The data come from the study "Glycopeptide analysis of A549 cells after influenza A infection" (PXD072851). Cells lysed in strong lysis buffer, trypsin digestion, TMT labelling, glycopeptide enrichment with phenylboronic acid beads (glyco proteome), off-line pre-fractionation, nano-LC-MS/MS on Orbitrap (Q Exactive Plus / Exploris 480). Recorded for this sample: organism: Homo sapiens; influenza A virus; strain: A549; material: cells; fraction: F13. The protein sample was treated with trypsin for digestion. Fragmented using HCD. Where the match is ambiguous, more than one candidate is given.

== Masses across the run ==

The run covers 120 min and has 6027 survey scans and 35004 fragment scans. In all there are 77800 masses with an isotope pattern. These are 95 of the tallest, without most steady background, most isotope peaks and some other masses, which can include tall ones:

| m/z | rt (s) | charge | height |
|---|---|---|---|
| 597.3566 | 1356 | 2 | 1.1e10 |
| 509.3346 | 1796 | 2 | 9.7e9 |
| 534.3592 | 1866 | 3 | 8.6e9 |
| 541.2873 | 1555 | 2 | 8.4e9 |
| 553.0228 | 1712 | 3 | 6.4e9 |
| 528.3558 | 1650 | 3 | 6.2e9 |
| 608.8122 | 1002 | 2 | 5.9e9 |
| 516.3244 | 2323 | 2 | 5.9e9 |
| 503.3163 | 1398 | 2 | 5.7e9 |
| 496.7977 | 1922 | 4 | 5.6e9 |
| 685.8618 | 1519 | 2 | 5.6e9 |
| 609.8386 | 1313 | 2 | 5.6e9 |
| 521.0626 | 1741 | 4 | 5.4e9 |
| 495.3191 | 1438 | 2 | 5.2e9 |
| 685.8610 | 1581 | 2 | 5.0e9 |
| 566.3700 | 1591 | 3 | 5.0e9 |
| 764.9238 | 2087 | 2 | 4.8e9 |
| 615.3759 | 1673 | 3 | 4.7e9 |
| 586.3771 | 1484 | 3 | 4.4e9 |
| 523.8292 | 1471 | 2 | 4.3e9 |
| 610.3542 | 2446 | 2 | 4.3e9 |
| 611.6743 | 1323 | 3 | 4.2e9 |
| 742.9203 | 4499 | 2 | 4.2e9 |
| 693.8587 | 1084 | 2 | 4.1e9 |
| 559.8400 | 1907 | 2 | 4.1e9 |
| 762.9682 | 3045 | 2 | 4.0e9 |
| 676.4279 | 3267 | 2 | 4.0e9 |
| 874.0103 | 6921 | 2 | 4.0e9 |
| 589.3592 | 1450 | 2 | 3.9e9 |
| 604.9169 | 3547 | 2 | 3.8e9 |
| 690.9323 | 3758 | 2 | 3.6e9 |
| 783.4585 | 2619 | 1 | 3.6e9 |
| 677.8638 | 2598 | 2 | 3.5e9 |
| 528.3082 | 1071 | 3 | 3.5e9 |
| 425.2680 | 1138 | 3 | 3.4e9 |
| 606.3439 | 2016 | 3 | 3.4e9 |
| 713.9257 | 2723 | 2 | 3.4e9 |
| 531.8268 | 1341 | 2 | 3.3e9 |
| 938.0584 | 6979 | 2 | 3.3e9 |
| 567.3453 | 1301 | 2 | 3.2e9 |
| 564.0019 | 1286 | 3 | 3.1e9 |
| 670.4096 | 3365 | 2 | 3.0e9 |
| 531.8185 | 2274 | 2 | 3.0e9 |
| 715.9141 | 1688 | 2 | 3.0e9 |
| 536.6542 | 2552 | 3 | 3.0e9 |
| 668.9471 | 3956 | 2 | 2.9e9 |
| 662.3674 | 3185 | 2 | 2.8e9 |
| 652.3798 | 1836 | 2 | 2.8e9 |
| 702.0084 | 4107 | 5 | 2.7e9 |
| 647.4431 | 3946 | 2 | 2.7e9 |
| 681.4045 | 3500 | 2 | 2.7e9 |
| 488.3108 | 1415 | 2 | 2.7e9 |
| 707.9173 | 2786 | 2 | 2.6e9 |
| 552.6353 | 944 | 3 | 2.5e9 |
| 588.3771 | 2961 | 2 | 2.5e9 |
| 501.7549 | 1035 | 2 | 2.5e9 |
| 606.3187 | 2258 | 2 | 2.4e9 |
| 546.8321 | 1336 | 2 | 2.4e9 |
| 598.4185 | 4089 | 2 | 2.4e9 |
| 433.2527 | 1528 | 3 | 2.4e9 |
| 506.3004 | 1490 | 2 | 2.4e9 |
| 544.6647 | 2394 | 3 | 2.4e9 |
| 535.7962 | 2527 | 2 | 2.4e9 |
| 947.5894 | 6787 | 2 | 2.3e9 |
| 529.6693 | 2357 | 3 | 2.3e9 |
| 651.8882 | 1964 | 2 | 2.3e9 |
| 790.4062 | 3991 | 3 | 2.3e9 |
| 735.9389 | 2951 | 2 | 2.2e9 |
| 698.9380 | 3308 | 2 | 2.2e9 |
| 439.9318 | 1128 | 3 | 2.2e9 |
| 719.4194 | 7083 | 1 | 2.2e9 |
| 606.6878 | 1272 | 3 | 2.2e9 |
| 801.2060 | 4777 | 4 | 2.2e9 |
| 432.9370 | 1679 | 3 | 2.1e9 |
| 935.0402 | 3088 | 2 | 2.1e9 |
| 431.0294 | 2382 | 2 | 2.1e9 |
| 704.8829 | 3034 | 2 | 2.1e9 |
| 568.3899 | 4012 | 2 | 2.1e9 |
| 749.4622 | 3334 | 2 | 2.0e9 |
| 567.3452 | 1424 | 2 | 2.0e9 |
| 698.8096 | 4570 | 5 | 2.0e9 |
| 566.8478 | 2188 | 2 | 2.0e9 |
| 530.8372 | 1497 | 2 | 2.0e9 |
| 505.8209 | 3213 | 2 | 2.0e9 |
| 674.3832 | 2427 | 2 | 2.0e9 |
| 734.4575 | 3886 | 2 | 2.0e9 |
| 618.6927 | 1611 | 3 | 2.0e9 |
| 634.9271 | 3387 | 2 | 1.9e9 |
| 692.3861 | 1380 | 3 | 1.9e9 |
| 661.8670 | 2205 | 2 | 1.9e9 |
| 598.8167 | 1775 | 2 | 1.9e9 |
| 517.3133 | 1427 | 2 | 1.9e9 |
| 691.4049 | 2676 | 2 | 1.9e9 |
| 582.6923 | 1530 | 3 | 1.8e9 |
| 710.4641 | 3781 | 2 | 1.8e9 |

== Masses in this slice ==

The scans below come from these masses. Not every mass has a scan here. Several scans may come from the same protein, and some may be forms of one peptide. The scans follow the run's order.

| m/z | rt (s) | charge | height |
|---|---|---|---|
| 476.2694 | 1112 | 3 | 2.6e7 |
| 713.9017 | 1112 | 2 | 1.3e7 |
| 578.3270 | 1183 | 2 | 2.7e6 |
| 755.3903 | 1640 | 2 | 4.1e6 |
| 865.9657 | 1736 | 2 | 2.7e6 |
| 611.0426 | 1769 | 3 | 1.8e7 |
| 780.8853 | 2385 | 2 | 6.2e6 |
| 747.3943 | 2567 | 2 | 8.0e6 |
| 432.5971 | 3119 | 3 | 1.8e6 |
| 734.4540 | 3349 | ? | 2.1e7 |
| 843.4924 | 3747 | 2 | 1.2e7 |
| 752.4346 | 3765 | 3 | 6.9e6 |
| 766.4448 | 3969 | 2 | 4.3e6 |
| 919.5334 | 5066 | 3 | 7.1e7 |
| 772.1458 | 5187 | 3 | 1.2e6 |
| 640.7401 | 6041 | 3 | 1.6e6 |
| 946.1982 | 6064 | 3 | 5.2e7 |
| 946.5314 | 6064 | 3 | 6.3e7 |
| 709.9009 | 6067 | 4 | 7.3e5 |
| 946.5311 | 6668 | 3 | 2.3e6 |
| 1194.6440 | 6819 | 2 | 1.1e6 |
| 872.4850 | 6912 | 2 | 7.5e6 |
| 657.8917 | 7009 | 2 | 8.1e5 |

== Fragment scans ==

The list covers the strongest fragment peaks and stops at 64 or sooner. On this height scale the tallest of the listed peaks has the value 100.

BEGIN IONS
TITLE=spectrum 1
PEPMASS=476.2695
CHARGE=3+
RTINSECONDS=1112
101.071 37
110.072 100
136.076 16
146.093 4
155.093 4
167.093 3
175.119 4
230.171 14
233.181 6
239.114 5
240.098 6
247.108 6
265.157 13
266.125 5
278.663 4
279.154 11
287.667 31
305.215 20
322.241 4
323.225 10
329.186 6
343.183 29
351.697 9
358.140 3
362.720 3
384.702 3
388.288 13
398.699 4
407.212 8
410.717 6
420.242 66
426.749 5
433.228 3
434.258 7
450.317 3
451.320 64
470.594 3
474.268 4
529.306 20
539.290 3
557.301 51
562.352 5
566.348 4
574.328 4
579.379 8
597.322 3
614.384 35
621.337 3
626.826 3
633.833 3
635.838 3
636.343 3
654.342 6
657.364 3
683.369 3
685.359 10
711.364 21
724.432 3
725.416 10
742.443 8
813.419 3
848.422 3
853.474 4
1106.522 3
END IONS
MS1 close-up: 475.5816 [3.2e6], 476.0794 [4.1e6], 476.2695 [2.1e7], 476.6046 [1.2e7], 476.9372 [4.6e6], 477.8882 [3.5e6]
Best hit: (+304.21)-EYGGHQK(+304.21) [99%]
Protein: Target of rapamycin complex subunit LST8 (MLST8, Q9BVC4)
Explained peaks: y1 +K(+304.21) at 451.32; y2 +Q at 579.38; b1 +(+304.21)-E at 434.26; b2 +Y at 597.32; b3 +G at 654.34; b4 +G at 711.36; b5 +H at 848.42; y2-17 at 562.35; a4 at 683.37; p-17^3 at 470.59; Imm-Q at 101.07; Imm-H at 110.07; Imm-Y at 136.08; intact tag at 305.22

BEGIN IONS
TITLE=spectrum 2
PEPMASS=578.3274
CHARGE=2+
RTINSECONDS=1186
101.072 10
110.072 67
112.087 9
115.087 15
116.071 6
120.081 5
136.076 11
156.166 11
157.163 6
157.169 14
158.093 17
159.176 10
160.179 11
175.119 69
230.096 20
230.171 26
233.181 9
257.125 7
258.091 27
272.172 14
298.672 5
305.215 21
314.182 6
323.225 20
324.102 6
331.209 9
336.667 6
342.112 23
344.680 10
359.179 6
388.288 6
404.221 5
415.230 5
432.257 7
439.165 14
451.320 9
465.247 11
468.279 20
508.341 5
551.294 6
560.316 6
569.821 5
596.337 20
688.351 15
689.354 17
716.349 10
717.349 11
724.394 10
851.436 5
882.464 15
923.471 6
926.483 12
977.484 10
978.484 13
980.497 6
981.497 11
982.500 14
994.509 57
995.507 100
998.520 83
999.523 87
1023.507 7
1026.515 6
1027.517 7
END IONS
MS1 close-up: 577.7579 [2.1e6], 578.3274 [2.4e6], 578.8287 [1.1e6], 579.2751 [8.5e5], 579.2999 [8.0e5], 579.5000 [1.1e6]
Best hit: (+304.21)-YQQTGVR [99%]
Protein: DNA excision repair protein ERCC-6 (ERCC6, Q03468)
Explained peaks: y1 +R at 175.12; y3 +GV at 331.21; y4 +T at 432.26; y5 +Q at 560.32; b1 +(+304.21)-Y at 468.28; b2 +Q at 596.34; b3 +Q at 724.39; b5 +TG at 882.46; y1-17 at 158.09; y3-17 at 314.18; y4-17 at 415.23; Imm-Q at 101.07; Imm-R-17 at 112.09; Imm-Y at 136.08; intact tag at 305.22

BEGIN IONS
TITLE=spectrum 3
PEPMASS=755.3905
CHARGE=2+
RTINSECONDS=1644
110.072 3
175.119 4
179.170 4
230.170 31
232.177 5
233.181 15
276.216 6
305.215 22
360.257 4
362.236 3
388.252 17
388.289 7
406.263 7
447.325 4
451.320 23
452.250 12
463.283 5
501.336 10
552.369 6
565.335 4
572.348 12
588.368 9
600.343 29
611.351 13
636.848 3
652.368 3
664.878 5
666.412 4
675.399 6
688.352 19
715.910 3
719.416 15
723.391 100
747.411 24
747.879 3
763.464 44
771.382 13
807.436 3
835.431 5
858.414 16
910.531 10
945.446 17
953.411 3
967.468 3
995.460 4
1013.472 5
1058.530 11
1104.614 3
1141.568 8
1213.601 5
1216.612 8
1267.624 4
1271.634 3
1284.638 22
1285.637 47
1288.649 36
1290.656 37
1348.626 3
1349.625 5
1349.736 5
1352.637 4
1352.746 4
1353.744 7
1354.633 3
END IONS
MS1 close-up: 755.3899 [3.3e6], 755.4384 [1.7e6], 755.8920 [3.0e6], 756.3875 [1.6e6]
Best hit: (+304.21)-M(+15.99)LSSC(+57.02)C(+57.02)K(+304.21) [90%]
Protein: Syntaxin-binding protein 1 (STXBP1, P61764)
Explained peaks: y1 +K(+304.21) at 451.32; y2 +C(+57.02) at 611.35; y3 +C(+57.02) at 771.38; y4 +S at 858.41; y5 +S at 945.45; y6 +L at 1058.53; b1 +(+304.21)-M(+15.99) at 452.25; b2 +L at 565.34; b3 +S at 652.37; b2-64 at 501.34; b3-64 at 588.37; b4-64 at 675.40; b5-64 at 835.43; b6-64 at 995.46; p-64^2 at 723.39; intact tag at 305.22

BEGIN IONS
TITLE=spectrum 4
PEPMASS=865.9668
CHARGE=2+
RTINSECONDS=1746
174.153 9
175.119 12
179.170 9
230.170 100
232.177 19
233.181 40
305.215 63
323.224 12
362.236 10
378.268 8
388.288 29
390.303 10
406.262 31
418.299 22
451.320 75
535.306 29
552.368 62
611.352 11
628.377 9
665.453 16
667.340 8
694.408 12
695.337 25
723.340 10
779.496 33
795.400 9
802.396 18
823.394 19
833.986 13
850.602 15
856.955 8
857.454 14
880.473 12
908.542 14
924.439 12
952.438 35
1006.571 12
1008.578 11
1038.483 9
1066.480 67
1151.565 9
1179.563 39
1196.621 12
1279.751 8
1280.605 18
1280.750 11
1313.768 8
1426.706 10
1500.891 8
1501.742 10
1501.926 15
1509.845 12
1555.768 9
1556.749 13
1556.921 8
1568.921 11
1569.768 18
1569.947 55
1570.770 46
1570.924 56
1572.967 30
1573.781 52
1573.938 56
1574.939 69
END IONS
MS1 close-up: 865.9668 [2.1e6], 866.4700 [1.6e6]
Best hit: (+304.21)-TEC(+57.02)QENITK(+304.21) [99%]
Protein: ATPase PAAT (PAAT, Q9H8K7)
Explained peaks: y1 +K(+304.21) at 451.32; y2 +T at 552.37; y3 +I at 665.45; y4 +N at 779.50; y5 +E at 908.54; y7 +C(+57.02)Q at 1196.62; b1 +(+304.21)-T at 406.26; b2 +E at 535.31; b3 +C(+57.02) at 695.34; b4 +Q at 823.39; b5 +E at 952.44; b6 +N at 1066.48; b7 +I at 1179.56; b8 +T at 1280.61; a1 at 378.27; a3 at 667.34; a4 at 795.40; a5 at 924.44; a6 at 1038.48; a7 at 1151.57; p-18^2 at 856.96; p-17^2 at 857.45; intact tag at 305.22

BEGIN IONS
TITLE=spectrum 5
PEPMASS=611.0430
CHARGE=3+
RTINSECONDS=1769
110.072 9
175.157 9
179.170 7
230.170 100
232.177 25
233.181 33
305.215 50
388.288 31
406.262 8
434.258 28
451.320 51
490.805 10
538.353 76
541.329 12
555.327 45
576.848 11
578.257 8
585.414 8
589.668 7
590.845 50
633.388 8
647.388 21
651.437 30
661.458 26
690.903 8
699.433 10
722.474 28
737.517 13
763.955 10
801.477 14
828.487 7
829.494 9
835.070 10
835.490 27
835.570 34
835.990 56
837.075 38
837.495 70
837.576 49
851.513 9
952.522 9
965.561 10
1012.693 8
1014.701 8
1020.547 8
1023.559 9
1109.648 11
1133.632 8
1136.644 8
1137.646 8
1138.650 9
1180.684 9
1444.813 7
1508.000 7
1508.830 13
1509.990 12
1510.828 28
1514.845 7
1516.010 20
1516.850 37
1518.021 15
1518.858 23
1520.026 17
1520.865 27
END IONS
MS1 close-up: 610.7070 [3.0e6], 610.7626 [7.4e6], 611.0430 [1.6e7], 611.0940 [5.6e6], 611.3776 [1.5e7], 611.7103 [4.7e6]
Best hit: (+304.21)-EK(+304.21)NEAISK(+304.21) [99%]
Protein: HAUS augmin-like complex subunit 6 (HAUS6, Q7Z4H7)
Explained peaks: y1 +K(+304.21) at 451.32; y2 +S at 538.35; y3 +I at 651.44; y4 +A at 722.47; y5 +E at 851.51; y6 +N at 965.56; y7^2 +K(+304.21) at 699.43; b1 +(+304.21)-E at 434.26; b3^2 +K(+304.21)N at 490.81; b4 +E at 1109.65; b4^2 at 555.33; b5 +A at 1180.68; b5^2 at 590.85; b6^2 +I at 647.39; b7^2 +S at 690.90; a1 at 406.26; intact tag at 305.22

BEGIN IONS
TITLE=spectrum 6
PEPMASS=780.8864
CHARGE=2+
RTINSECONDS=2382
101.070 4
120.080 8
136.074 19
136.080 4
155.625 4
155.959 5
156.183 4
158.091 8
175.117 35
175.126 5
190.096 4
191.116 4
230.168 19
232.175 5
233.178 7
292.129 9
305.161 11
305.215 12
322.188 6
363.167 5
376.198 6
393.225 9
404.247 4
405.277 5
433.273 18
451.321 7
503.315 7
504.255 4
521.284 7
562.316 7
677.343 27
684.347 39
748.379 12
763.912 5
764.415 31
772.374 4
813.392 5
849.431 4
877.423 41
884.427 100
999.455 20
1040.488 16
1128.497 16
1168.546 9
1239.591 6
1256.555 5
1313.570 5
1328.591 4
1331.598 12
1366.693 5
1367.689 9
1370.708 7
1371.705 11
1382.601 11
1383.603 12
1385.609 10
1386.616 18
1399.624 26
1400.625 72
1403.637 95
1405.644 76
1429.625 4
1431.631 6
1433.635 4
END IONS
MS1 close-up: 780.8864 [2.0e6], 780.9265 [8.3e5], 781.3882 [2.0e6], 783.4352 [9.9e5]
Best hit: (+304.21)-QEDAEYQAFR [99%]
Protein: Zinc finger CCCH-type with G patch domain-containing protein (ZGPAT, Q8N5A5)
Explained peaks: y1 +R at 175.12; y2 +F at 322.19; y3 +A at 393.23; y4 +Q at 521.28; y5 +Y at 684.35; y6 +E at 813.39; y7 +A at 884.43; y8 +D at 999.46; y9 +E at 1128.50; b1 +(+304.21)-Q at 433.27; b2 +E at 562.32; b3 +D at 677.34; b4 +A at 748.38; b5 +E at 877.42; b6 +Y at 1040.49; b7 +Q at 1168.55; b8 +A at 1239.59; y1-17 at 158.09; y2-17 at 305.16; y3-17 at 376.20; y4-17 at 504.26; a1 at 405.28; a5 at 849.43; p-17^2 at 772.37; internal-YQ at 292.13; internal-YQA at 363.17; Imm-Q at 101.07; Imm-F at 120.08; Imm-Y at 136.07; intact tag at 305.22

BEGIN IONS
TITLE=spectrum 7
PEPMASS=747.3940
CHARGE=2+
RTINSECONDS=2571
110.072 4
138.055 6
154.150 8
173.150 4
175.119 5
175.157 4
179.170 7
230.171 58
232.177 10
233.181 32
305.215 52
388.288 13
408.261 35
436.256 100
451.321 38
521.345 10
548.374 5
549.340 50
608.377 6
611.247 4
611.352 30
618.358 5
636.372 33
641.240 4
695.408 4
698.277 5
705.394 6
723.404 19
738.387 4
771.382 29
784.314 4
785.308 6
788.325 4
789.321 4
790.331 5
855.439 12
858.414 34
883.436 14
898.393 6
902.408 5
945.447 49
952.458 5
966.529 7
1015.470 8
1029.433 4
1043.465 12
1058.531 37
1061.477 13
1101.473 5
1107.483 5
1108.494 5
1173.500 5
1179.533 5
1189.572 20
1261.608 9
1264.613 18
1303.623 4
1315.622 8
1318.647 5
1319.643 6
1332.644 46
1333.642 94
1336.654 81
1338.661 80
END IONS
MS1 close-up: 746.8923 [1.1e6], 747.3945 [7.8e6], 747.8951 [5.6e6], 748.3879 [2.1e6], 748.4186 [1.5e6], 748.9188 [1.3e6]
Relative to scan 3, the neutral mass is about 15.99 Da lighter. Recurring here: scan 3's y1, y2, y3, y4, y5 and y6. Moved by the same mass: scan 3's b1 to 436.26, b2 to 549.34, b3 to 636.37.
Best hit: (+304.21)-MLSSC(+57.02)C(+57.02)K(+304.21) [99%]
Protein: Syntaxin-binding protein 1 (STXBP1, P61764)
Explained peaks: y1 +K(+304.21) at 451.32; y2 +C(+57.02) at 611.35; y3 +C(+57.02) at 771.38; y4 +S at 858.41; y5 +S at 945.45; y6 +L at 1058.53; b1 +(+304.21)-M at 436.26; b2 +L at 549.34; b3 +S at 636.37; b4 +S at 723.40; b5 +C(+57.02) at 883.44; b6 +C(+57.02) at 1043.47; b3-18 at 618.36; b4-18 at 705.39; a1 at 408.26; a2 at 521.35; a3 at 608.38; a4 at 695.41; a5 at 855.44; a6 at 1015.47; p-18^2 at 738.39; intact tag at 305.22

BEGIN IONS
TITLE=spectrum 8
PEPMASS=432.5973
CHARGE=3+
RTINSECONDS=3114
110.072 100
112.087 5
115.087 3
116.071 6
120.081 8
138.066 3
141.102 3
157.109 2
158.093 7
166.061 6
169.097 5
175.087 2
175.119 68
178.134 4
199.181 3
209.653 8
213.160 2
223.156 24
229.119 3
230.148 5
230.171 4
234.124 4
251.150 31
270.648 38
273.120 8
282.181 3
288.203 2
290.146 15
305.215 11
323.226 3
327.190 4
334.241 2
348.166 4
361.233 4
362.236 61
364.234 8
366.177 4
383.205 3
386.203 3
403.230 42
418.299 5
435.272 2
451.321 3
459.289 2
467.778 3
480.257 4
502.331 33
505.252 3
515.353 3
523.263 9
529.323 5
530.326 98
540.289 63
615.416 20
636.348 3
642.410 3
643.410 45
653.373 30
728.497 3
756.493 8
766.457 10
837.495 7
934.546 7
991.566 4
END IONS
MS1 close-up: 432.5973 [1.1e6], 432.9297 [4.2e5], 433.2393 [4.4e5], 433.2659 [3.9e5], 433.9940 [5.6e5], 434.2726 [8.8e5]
Best hit: (+304.21)-GPALLHIDR [99%]
Protein: DNA excision repair protein ERCC-6 (ERCC6, Q03468)
Explained peaks: y1 +R at 175.12; y2 +D at 290.15; y3 +I at 403.23; y4 +H at 540.29; y4^2 at 270.65; y5 +L at 653.37; y5^2 at 327.19; y6 +L at 766.46; y7 +A at 837.50; y8 +P at 934.55; y8^2 at 467.78; b1 +(+304.21)-G at 362.24; b2 +P at 459.29; b3 +A at 530.33; b4 +L at 643.41; b5 +L at 756.49; y1-18 at 157.11; y1-17 at 158.09; y2-17 at 273.12; y3-17 at 386.20; y4-17 at 523.26; y5-17 at 636.35; a1 at 334.24; a3 at 502.33; a4 at 615.42; a5 at 728.50; internal-PA-28 at 141.10; internal-PA at 169.10; internal-LH-28 at 223.16; internal-ID at 229.12; internal-LH at 251.15; internal-PAL at 282.18; internal-LLH at 364.23; internal-HID at 366.18; internal-ALLH at 435.27; Imm-H at 110.07; Imm-R-17 at 112.09; intact tag at 305.22

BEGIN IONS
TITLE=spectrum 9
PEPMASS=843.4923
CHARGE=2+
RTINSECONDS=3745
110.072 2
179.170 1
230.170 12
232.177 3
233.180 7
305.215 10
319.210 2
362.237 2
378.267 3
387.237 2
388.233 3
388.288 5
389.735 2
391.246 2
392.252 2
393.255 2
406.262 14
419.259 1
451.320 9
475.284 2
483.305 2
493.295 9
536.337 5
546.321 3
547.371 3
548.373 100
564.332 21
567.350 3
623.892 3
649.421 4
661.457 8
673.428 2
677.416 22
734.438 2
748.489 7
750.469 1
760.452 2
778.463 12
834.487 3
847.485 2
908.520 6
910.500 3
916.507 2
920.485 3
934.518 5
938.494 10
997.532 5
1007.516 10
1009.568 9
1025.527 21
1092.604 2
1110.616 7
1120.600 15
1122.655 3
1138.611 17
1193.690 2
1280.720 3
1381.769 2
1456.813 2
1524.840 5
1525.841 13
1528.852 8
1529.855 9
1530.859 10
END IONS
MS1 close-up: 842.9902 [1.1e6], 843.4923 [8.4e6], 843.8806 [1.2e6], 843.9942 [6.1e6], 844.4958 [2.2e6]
Best hit: (+304.21)-TSALTC(+57.02)SLPK(+304.21) [99%]
Protein: Zinc finger FYVE domain-containing protein 16 (ZFYVE16, Q7Z3T8)
Explained peaks: y1 +K(+304.21) at 451.32; y2 +P at 548.37; y3 +L at 661.46; y4 +S at 748.49; y5 +C(+57.02) at 908.52; y6 +T at 1009.57; y7 +L at 1122.66; y8 +A at 1193.69; y9 +S at 1280.72; b1 +(+304.21)-T at 406.26; b2 +S at 493.30; b3 +A at 564.33; b4 +L at 677.42; b5 +T at 778.46; b6 +C(+57.02) at 938.49; b7 +S at 1025.53; b8 +L at 1138.61; b2-18 at 475.28; b3-18 at 546.32; b5-18 at 760.45; b6-18 at 920.49; b7-18 at 1007.52; b8-18 at 1120.60; a1 at 378.27; a3 at 536.34; a4 at 649.42; a5 at 750.47; a6 at 910.50; a7 at 997.53; a8 at 1110.62; p-18^2 at 834.49; intact tag at 305.22

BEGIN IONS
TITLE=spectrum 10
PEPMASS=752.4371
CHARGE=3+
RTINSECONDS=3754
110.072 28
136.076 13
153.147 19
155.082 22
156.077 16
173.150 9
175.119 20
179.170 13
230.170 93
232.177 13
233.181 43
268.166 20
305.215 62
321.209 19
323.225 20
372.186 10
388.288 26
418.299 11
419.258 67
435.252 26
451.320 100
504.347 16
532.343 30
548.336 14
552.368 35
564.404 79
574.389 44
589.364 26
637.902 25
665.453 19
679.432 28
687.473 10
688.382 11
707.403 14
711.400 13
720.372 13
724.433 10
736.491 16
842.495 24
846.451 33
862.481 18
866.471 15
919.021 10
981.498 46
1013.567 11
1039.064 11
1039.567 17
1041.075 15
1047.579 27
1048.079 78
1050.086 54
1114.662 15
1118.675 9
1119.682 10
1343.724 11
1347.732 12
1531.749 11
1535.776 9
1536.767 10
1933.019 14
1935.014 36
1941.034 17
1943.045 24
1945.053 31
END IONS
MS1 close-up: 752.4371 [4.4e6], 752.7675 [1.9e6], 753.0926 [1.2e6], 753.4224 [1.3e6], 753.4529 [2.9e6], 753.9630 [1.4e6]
Best hit: (+304.21)-NLGYNDK(+304.21)YDLK(+304.21) [99%]
Protein: Divergent protein kinase domain 1A (DIPK1A, Q5T7M9)
Explained peaks: y1 +K(+304.21) at 451.32; y2 +L at 564.40; y3 +D at 679.43; y4 +Y at 842.50; y5^2 +K(+304.21) at 637.90; y9^2 at 862.48; y10^2 +L at 919.02; b1 +(+304.21)-N at 419.26; b2 +L at 532.34; b3 +G at 589.36; b5 +YN at 866.47; b6 +D at 981.50; b7^2 +K(+304.21) at 707.40; b9^2 +YD at 846.45; a2 at 504.35; internal-DK(+304.21)Y at 711.40; Imm-Y at 136.08; intact tag at 305.22

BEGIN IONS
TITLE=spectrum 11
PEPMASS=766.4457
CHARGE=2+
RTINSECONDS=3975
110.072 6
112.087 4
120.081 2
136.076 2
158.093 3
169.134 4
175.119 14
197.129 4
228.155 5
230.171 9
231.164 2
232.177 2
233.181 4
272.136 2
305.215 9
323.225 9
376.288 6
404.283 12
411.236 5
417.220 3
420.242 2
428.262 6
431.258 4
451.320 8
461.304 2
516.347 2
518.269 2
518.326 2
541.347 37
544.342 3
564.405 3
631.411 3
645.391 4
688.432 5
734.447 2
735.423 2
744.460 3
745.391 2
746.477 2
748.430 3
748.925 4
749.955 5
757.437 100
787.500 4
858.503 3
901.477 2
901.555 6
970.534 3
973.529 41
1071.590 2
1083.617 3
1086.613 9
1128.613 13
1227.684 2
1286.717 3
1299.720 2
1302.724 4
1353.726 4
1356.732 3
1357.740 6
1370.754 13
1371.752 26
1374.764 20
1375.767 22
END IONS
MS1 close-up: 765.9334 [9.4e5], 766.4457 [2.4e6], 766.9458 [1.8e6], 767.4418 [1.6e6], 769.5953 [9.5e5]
Best hit: (+304.21)-VGGLGVNLTGANR [99%]
Protein: DNA excision repair protein ERCC-6 (ERCC6, Q03468)
Explained peaks: y1 +R at 175.12; y4 +GAN at 417.22; y5 +T at 518.27; y7 +NL at 745.39; y11 at 1071.59; y12 +G at 1128.61; b1 +(+304.21)-V at 404.28; b2 +G at 461.30; b3 +G at 518.33; b4 +L at 631.41; b5 +G at 688.43; b6 +V at 787.50; y1-17 at 158.09; y2-17 at 272.14; a1 at 376.29; p-18^2 at 757.44; Imm-R-17 at 112.09; intact tag at 305.22

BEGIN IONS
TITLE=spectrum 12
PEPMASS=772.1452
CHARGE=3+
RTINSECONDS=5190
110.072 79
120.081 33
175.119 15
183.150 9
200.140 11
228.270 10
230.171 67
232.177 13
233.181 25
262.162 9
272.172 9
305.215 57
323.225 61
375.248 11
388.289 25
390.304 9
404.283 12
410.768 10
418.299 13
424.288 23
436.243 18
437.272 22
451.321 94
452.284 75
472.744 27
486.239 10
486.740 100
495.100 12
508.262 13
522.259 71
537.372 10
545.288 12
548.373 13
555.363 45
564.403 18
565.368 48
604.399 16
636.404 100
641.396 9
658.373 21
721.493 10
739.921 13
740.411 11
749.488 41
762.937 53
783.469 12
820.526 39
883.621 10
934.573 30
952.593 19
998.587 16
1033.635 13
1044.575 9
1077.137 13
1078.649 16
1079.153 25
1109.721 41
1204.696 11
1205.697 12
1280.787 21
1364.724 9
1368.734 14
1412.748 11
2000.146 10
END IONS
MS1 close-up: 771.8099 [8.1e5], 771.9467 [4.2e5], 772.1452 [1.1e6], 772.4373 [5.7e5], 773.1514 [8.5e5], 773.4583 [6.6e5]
Best hit: (+304.21)-FIALANVGNPEK(+304.21)K(+304.21) via the M+1 peak [98%]
Protein: CWF19-like protein 1 (CWF19L1, Q69YN2)
Explained peaks: y1 +K(+304.21) at 451.32; y2 +K(+304.21) at 883.62; y4 +PE at 1109.72; y4^2 at 555.36; y6 +GN at 1280.79; b1 +(+304.21)-F at 452.28; b2 +I at 565.37; b3 +A at 636.40; b4 +L at 749.49; b5 +A at 820.53; b6 +N at 934.57; b7 +V at 1033.64; b9 +GN at 1204.70; a1 at 424.29; a2 at 537.37; a4 at 721.49; Imm-F at 120.08; intact tag at 305.22; b9 iso1 at 1205.70

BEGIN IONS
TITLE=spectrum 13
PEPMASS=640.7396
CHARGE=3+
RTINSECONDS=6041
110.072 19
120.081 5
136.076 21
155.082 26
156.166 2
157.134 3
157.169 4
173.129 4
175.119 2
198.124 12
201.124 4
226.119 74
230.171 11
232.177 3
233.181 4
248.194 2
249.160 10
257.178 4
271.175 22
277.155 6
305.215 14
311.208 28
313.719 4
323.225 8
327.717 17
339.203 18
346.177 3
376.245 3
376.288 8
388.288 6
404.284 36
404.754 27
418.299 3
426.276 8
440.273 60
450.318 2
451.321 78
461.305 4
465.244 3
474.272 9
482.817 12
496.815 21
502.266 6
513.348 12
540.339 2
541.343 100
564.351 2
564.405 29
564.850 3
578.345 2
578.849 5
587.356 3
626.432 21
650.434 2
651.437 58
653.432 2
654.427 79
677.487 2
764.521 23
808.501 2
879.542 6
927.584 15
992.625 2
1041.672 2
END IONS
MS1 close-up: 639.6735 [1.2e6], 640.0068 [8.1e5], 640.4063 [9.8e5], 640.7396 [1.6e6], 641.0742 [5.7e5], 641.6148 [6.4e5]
Best hit: (+304.21)-VHIPGAIYLSIK(+304.21) via the M+1 peak [99%]
Protein: Zinc finger ZZ-type and EF-hand domain-containing protein 1 (ZZEF1, O43149)
Explained peaks: y1 +K(+304.21) at 451.32; y2 +I at 564.41; y3 +S at 651.44; y4 +L at 764.52; y5 +Y at 927.58; b1 +(+304.21)-V at 404.28; b2 +H at 541.34; b2^2 at 271.18; b3 +I at 654.43; b3^2 at 327.72; b4^2 +P at 376.25; b5 +G at 808.50; b5^2 at 404.75; b6 +A at 879.54; b6^2 at 440.27; b7 +I at 992.63; b7^2 at 496.82; b8^2 +Y at 578.35; a1 at 376.29; a2 at 513.35; a3 at 626.43; internal-PG at 155.08; internal-LS-28 at 173.13; internal-LS at 201.12; internal-PGA at 226.12; internal-IY-28 at 249.16; internal-IY at 277.16; internal-IPGA at 339.20; internal-PGAIY at 502.27; Imm-H at 110.07; Imm-Y at 136.08; intact tag at 305.22; b8^2 iso1 at 578.85

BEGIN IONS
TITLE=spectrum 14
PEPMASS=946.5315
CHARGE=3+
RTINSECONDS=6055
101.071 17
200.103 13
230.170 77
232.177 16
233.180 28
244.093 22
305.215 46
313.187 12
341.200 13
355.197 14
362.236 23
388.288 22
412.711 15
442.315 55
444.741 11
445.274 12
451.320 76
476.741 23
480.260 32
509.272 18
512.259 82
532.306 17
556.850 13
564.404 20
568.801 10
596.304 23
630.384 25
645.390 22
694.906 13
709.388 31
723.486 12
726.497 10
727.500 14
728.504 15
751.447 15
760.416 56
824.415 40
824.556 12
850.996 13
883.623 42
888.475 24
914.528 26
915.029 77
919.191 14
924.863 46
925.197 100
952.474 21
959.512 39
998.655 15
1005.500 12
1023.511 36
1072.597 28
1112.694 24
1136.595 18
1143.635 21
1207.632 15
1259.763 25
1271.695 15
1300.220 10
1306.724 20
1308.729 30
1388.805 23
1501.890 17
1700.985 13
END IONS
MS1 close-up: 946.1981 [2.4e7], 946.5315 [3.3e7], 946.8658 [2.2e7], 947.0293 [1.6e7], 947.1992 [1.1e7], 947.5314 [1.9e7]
Best hit: (+304.21)-GM(+15.99)SIDQALAQLEFNDK(+304.21)K(+304.21) via the M+1 peak [99%]
Protein: Large ribosomal subunit protein uL22m (MRPL22, Q9NWU5)
Explained peaks: y1 +K(+304.21) at 451.32; y2 +K(+304.21) at 883.62; y2^2 at 442.32; y3 +D at 998.66; y4 +N at 1112.69; y4^2 at 556.85; y5 +F at 1259.76; y5^2 at 630.38; y6 +E at 1388.81; y6^2 at 694.91; y7 +L at 1501.89; y7^2 at 751.45; y9 +AQ at 1700.99; y9^2 at 851.00; b1 +(+304.21)-G at 362.24; b2 +M(+15.99) at 509.27; b3 +S at 596.30; b4 +I at 709.39; b5 +D at 824.42; b6 +Q at 952.47; b7 +A at 1023.51; b8 +L at 1136.60; b9 +A at 1207.63; b2-64 at 445.27; b3-64 at 532.31; b4-64 at 645.39; b5-64 at 760.42; b6-64 at 888.48; b7-64 at 959.51; b7-18 at 1005.50; b8-64 at 1072.60; b9-64 at 1143.64; b10-64 at 1271.70; p-64^3 at 924.86; internal-QAL at 313.19; Imm-Q at 101.07; intact tag at 305.22; p-64^3 iso1 at 925.20

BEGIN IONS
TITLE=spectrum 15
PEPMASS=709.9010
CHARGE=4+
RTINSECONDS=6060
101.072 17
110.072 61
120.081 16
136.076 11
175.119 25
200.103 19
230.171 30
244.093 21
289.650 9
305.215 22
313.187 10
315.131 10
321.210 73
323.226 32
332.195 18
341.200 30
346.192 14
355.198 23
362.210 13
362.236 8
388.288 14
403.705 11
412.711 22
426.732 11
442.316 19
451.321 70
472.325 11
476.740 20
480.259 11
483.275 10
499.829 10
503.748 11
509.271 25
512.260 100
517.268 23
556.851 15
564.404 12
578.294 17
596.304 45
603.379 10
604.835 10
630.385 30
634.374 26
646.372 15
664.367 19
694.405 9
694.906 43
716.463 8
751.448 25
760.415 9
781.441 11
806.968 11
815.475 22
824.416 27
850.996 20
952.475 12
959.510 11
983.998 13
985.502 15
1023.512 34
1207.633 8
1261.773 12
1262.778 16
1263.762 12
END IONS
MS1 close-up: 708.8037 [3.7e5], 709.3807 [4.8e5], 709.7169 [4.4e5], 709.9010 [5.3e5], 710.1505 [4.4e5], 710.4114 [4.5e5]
Best hit: (+304.21)-GM(+15.99)SIDQALAQLEFNDK(+304.21)K(+304.21) [99%]
Protein: Large ribosomal subunit protein uL22m (MRPL22, Q9NWU5)
Explained peaks: y1 +K(+304.21) at 451.32; y2^2 +K(+304.21) at 442.32; y3^2 +D at 499.83; y4^2 +N at 556.85; y5^2 +F at 630.39; y6^2 +E at 694.91; y7^2 +L at 751.45; y8^2 +Q at 815.48; y9^2 +A at 851.00; b1 +(+304.21)-G at 362.24; b2 +M(+15.99) at 509.27; b3 +S at 596.30; b5 +ID at 824.42; b6 +Q at 952.48; b7 +A at 1023.51; b9 +LA at 1207.63; y8-17^2 at 806.97; b3-18 at 578.29; b5-64 at 760.42; b7-64 at 959.51; internal-QAL at 313.19; internal-DQA at 315.13; Imm-Q at 101.07; Imm-F at 120.08; intact tag at 305.22

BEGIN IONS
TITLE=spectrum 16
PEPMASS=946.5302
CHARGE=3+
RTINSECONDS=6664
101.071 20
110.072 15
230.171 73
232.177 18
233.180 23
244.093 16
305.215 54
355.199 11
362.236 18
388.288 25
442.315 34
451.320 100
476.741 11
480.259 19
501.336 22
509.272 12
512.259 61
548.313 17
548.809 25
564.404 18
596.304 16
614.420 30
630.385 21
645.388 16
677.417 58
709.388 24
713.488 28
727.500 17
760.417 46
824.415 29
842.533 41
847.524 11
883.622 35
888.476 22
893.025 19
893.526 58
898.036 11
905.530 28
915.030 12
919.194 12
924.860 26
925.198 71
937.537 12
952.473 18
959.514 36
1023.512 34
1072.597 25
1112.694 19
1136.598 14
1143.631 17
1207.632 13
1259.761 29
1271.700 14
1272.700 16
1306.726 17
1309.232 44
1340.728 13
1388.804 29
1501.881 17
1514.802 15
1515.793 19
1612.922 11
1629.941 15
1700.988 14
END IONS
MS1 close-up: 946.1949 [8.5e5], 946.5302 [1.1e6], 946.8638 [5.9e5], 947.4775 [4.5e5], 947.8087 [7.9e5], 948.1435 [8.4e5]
Best hit: (+304.21)-GM(+15.99)SIDQALAQLEFNDK(+304.21)K(+304.21) via the M+1 peak [99%]
Protein: Large ribosomal subunit protein uL22m (MRPL22, Q9NWU5)
Explained peaks: y1 +K(+304.21) at 451.32; y2 +K(+304.21) at 883.62; y2^2 at 442.32; y4 +ND at 1112.69; y5 +F at 1259.76; y5^2 at 630.39; y6 +E at 1388.80; y7 +L at 1501.88; y8 +Q at 1629.94; y9 +A at 1700.99; b1 +(+304.21)-G at 362.24; b2 +M(+15.99) at 509.27; b3 +S at 596.30; b4 +I at 709.39; b5 +D at 824.42; b6 +Q at 952.47; b7 +A at 1023.51; b8 +L at 1136.60; b9 +A at 1207.63; y8-17 at 1612.92; b4-64 at 645.39; b5-64 at 760.42; b6-64 at 888.48; b7-64 at 959.51; b8-64 at 1072.60; b9-64 at 1143.63; b10-64 at 1271.70; p-64^3 at 924.86; Imm-Q at 101.07; intact tag at 305.22; p-64^3 iso1 at 925.20; b10-64 iso1 at 1272.70

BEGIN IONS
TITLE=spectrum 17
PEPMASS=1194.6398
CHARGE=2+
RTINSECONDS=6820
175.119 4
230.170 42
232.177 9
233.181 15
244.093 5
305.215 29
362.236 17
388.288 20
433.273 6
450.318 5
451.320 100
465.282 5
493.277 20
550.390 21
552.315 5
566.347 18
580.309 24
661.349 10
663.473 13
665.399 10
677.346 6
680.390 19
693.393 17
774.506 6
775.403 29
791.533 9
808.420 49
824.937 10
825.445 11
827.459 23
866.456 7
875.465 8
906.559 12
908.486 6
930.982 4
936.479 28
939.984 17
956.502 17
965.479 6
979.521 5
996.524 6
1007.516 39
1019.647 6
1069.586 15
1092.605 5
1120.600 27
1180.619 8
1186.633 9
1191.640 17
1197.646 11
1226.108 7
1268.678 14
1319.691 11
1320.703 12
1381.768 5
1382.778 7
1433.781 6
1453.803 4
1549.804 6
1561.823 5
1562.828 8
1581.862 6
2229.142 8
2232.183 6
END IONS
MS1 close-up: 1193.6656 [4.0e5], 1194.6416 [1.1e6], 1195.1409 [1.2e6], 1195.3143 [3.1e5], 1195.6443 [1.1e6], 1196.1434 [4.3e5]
Best hit: (+304.21)-GMSIDQALAQLEFNDK(+304.21) [99%]
Protein: Large ribosomal subunit protein uL22m (MRPL22, Q9NWU5)
Explained peaks: y1 +K(+304.21) at 451.32; y2 +D at 566.35; y3 +N at 680.39; y4 +F at 827.46; y5 +E at 956.50; y6 +L at 1069.59; y7 +Q at 1197.65; y8 +A at 1268.68; y9 +L at 1381.77; b1 +(+304.21)-G at 362.24; b2 +M at 493.28; b3 +S at 580.31; b4 +I at 693.39; b5 +D at 808.42; b6 +Q at 936.48; b7 +A at 1007.52; b8 +L at 1120.60; b9 +A at 1191.64; b10 +Q at 1319.69; b12 +LE at 1561.82; y7-17 at 1180.62; a2 at 465.28; a3 at 552.32; a4 at 665.40; a6 at 908.49; a7 at 979.52; a8 at 1092.61; internal-DQ at 244.09; intact tag at 305.22; b10 iso1 at 1320.70; y9 iso1 at 1382.78; b12 iso1 at 1562.83

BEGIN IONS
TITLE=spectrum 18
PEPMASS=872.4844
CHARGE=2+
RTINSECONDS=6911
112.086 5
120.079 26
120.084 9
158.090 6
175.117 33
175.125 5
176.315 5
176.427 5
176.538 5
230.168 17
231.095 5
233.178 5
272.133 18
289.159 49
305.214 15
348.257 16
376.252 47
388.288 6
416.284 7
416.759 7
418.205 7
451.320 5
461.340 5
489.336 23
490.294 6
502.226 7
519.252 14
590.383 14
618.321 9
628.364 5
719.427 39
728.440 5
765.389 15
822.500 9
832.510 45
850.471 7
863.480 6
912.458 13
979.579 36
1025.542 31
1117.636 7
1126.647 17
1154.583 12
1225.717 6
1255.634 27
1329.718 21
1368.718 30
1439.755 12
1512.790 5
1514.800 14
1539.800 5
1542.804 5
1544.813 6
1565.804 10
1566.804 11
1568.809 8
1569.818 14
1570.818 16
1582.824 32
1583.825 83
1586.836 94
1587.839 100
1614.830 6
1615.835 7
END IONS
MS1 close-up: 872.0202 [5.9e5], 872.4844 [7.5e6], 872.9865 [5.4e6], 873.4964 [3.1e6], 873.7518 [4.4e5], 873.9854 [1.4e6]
Best hit: (+304.21)-ALTELFFVTENR [99%]
Protein: Zinc finger ZZ-type and EF-hand domain-containing protein 1 (ZZEF1, O43149)
Explained peaks: y1 +R at 175.12; y2 +N at 289.16; y3 +E at 418.21; y4 +T at 519.25; y5 +V at 618.32; y6 +F at 765.39; y7 +F at 912.46; y8 +L at 1025.54; y9 +E at 1154.58; y10 +T at 1255.63; y11 +L at 1368.72; b1 +(+304.21)-A at 376.25; b2 +L at 489.34; b3 +T at 590.38; b4 +E at 719.43; b5 +L at 832.51; b6 +F at 979.58; b7 +F at 1126.65; b8 +V at 1225.72; y1-17 at 158.09; y2-17 at 272.13; y4-17 at 502.23; a1 at 348.26; a2 at 461.34; p-18^2 at 863.48; Imm-R-17 at 112.09; Imm-F at 120.08; intact tag at 305.21

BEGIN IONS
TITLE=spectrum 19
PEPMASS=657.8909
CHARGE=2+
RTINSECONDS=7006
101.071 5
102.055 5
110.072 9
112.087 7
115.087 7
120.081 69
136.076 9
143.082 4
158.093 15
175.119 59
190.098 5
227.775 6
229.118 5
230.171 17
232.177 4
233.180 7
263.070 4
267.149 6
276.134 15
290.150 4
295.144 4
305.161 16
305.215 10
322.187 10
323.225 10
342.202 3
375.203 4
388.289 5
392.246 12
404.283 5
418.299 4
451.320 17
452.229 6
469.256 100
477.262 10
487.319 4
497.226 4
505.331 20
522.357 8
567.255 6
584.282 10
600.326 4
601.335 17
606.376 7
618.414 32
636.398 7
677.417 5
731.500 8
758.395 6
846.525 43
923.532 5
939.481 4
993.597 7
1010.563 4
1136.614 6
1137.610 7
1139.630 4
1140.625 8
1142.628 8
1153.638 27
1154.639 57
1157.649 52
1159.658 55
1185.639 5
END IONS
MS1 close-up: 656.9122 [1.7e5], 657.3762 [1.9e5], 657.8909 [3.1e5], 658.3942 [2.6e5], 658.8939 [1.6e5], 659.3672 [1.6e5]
Best hit: (+304.21)-SLLIDFFR [99%]
Protein: Ribosome production factor 2 homolog (RPF2, Q9H7B2)
Explained peaks: y1 +R at 175.12; y2 +F at 322.19; y3 +F at 469.26; y4 +D at 584.28; y7 +LLI at 923.53; b1 +(+304.21)-S at 392.25; b2 +L at 505.33; b3 +L at 618.41; b4 +I at 731.50; b5 +D at 846.53; b6 +F at 993.60; y1-17 at 158.09; y2-17 at 305.16; y3-17 at 452.23; y4-17 at 567.26; b2-18 at 487.32; internal-ID at 229.12; internal-FF-28 at 267.15; internal-FF at 295.14; internal-LID at 342.20; Imm-R-17 at 112.09; Imm-F at 120.08; intact tag at 305.22

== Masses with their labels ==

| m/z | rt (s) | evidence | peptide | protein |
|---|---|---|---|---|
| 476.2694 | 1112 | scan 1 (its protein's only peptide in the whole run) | (+304.21)-EYGGHQK(+304.21) | MLST8 (rests on one peptide) |
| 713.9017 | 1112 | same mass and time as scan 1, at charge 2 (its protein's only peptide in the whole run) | (+304.21)-EYGGHQK(+304.21) | MLST8 (rests on one peptide) |
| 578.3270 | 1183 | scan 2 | (+304.21)-YQQTGVR | ERCC6 |
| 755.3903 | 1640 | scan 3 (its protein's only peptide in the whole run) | (+304.21)-M(+15.99)LSSC(+57.02)C(+57.02)K(+304.21) | STXBP1 (rests on one peptide) |
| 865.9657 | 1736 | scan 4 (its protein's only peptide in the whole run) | (+304.21)-TEC(+57.02)QENITK(+304.21) | PAAT (rests on one peptide) |
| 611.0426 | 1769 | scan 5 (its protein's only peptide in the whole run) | (+304.21)-EK(+304.21)NEAISK(+304.21) | HAUS6 (rests on one peptide) |
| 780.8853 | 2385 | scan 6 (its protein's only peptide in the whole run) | (+304.21)-QEDAEYQAFR | ZGPAT (rests on one peptide) |
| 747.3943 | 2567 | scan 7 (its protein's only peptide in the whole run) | (+304.21)-MLSSC(+57.02)C(+57.02)K(+304.21) | STXBP1 (rests on one peptide) |
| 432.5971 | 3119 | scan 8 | (+304.21)-GPALLHIDR | ERCC6 |
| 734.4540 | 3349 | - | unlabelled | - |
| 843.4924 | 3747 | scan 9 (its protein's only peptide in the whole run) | (+304.21)-TSALTC(+57.02)SLPK(+304.21) | ZFYVE16 (rests on one peptide) |
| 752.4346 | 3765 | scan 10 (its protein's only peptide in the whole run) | (+304.21)-NLGYNDK(+304.21)YDLK(+304.21) | DIPK1A (rests on one peptide) |
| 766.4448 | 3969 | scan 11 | (+304.21)-VGGLGVNLTGANR | ERCC6 |
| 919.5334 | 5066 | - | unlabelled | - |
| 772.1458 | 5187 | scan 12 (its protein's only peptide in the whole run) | (+304.21)-FIALANVGNPEK(+304.21)K(+304.21) via the M+1 peak | CWF19L1 (rests on one peptide) |
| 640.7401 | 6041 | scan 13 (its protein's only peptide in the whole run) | (+304.21)-VHIPGAIYLSIK(+304.21) via the M+1 peak | ZZEF1 (rests on one peptide) |
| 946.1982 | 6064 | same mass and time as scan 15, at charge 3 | (+304.21)-GM(+15.99)SIDQALAQLEFNDK(+304.21)K(+304.21) | MRPL22 |
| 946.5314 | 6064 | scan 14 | (+304.21)-GM(+15.99)SIDQALAQLEFNDK(+304.21)K(+304.21) via the M+1 peak | MRPL22 |
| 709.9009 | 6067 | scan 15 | (+304.21)-GM(+15.99)SIDQALAQLEFNDK(+304.21)K(+304.21) | MRPL22 |
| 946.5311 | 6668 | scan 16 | (+304.21)-GM(+15.99)SIDQALAQLEFNDK(+304.21)K(+304.21) via the M+1 peak | MRPL22 |
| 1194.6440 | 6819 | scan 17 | (+304.21)-GMSIDQALAQLEFNDK(+304.21) | MRPL22 |
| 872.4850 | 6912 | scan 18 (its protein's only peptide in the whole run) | (+304.21)-ALTELFFVTENR | ZZEF1 (rests on one peptide) |
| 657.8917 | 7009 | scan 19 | (+304.21)-SLLIDFFR | RPF2 |

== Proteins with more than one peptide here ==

- Scans 2, 8 and 11: 3 peptides of DNA excision repair protein ERCC-6 (ERCC6, Q03468). These scans cover residues 69-77, 510-516 and 916-928 of its 1493 residues.
- Scans 13 and 18: 2 peptides of Zinc finger ZZ-type and EF-hand domain-containing protein 1 (ZZEF1, O43149). These scans cover residues 2718-2729 and 2898-2909 of its 2961 residues.
- Scans 14, 15, 16 and 17: 2 peptides of Large ribosomal subunit protein uL22m (MRPL22, Q9NWU5). These scans cover residues 90-106 of its 206 residues.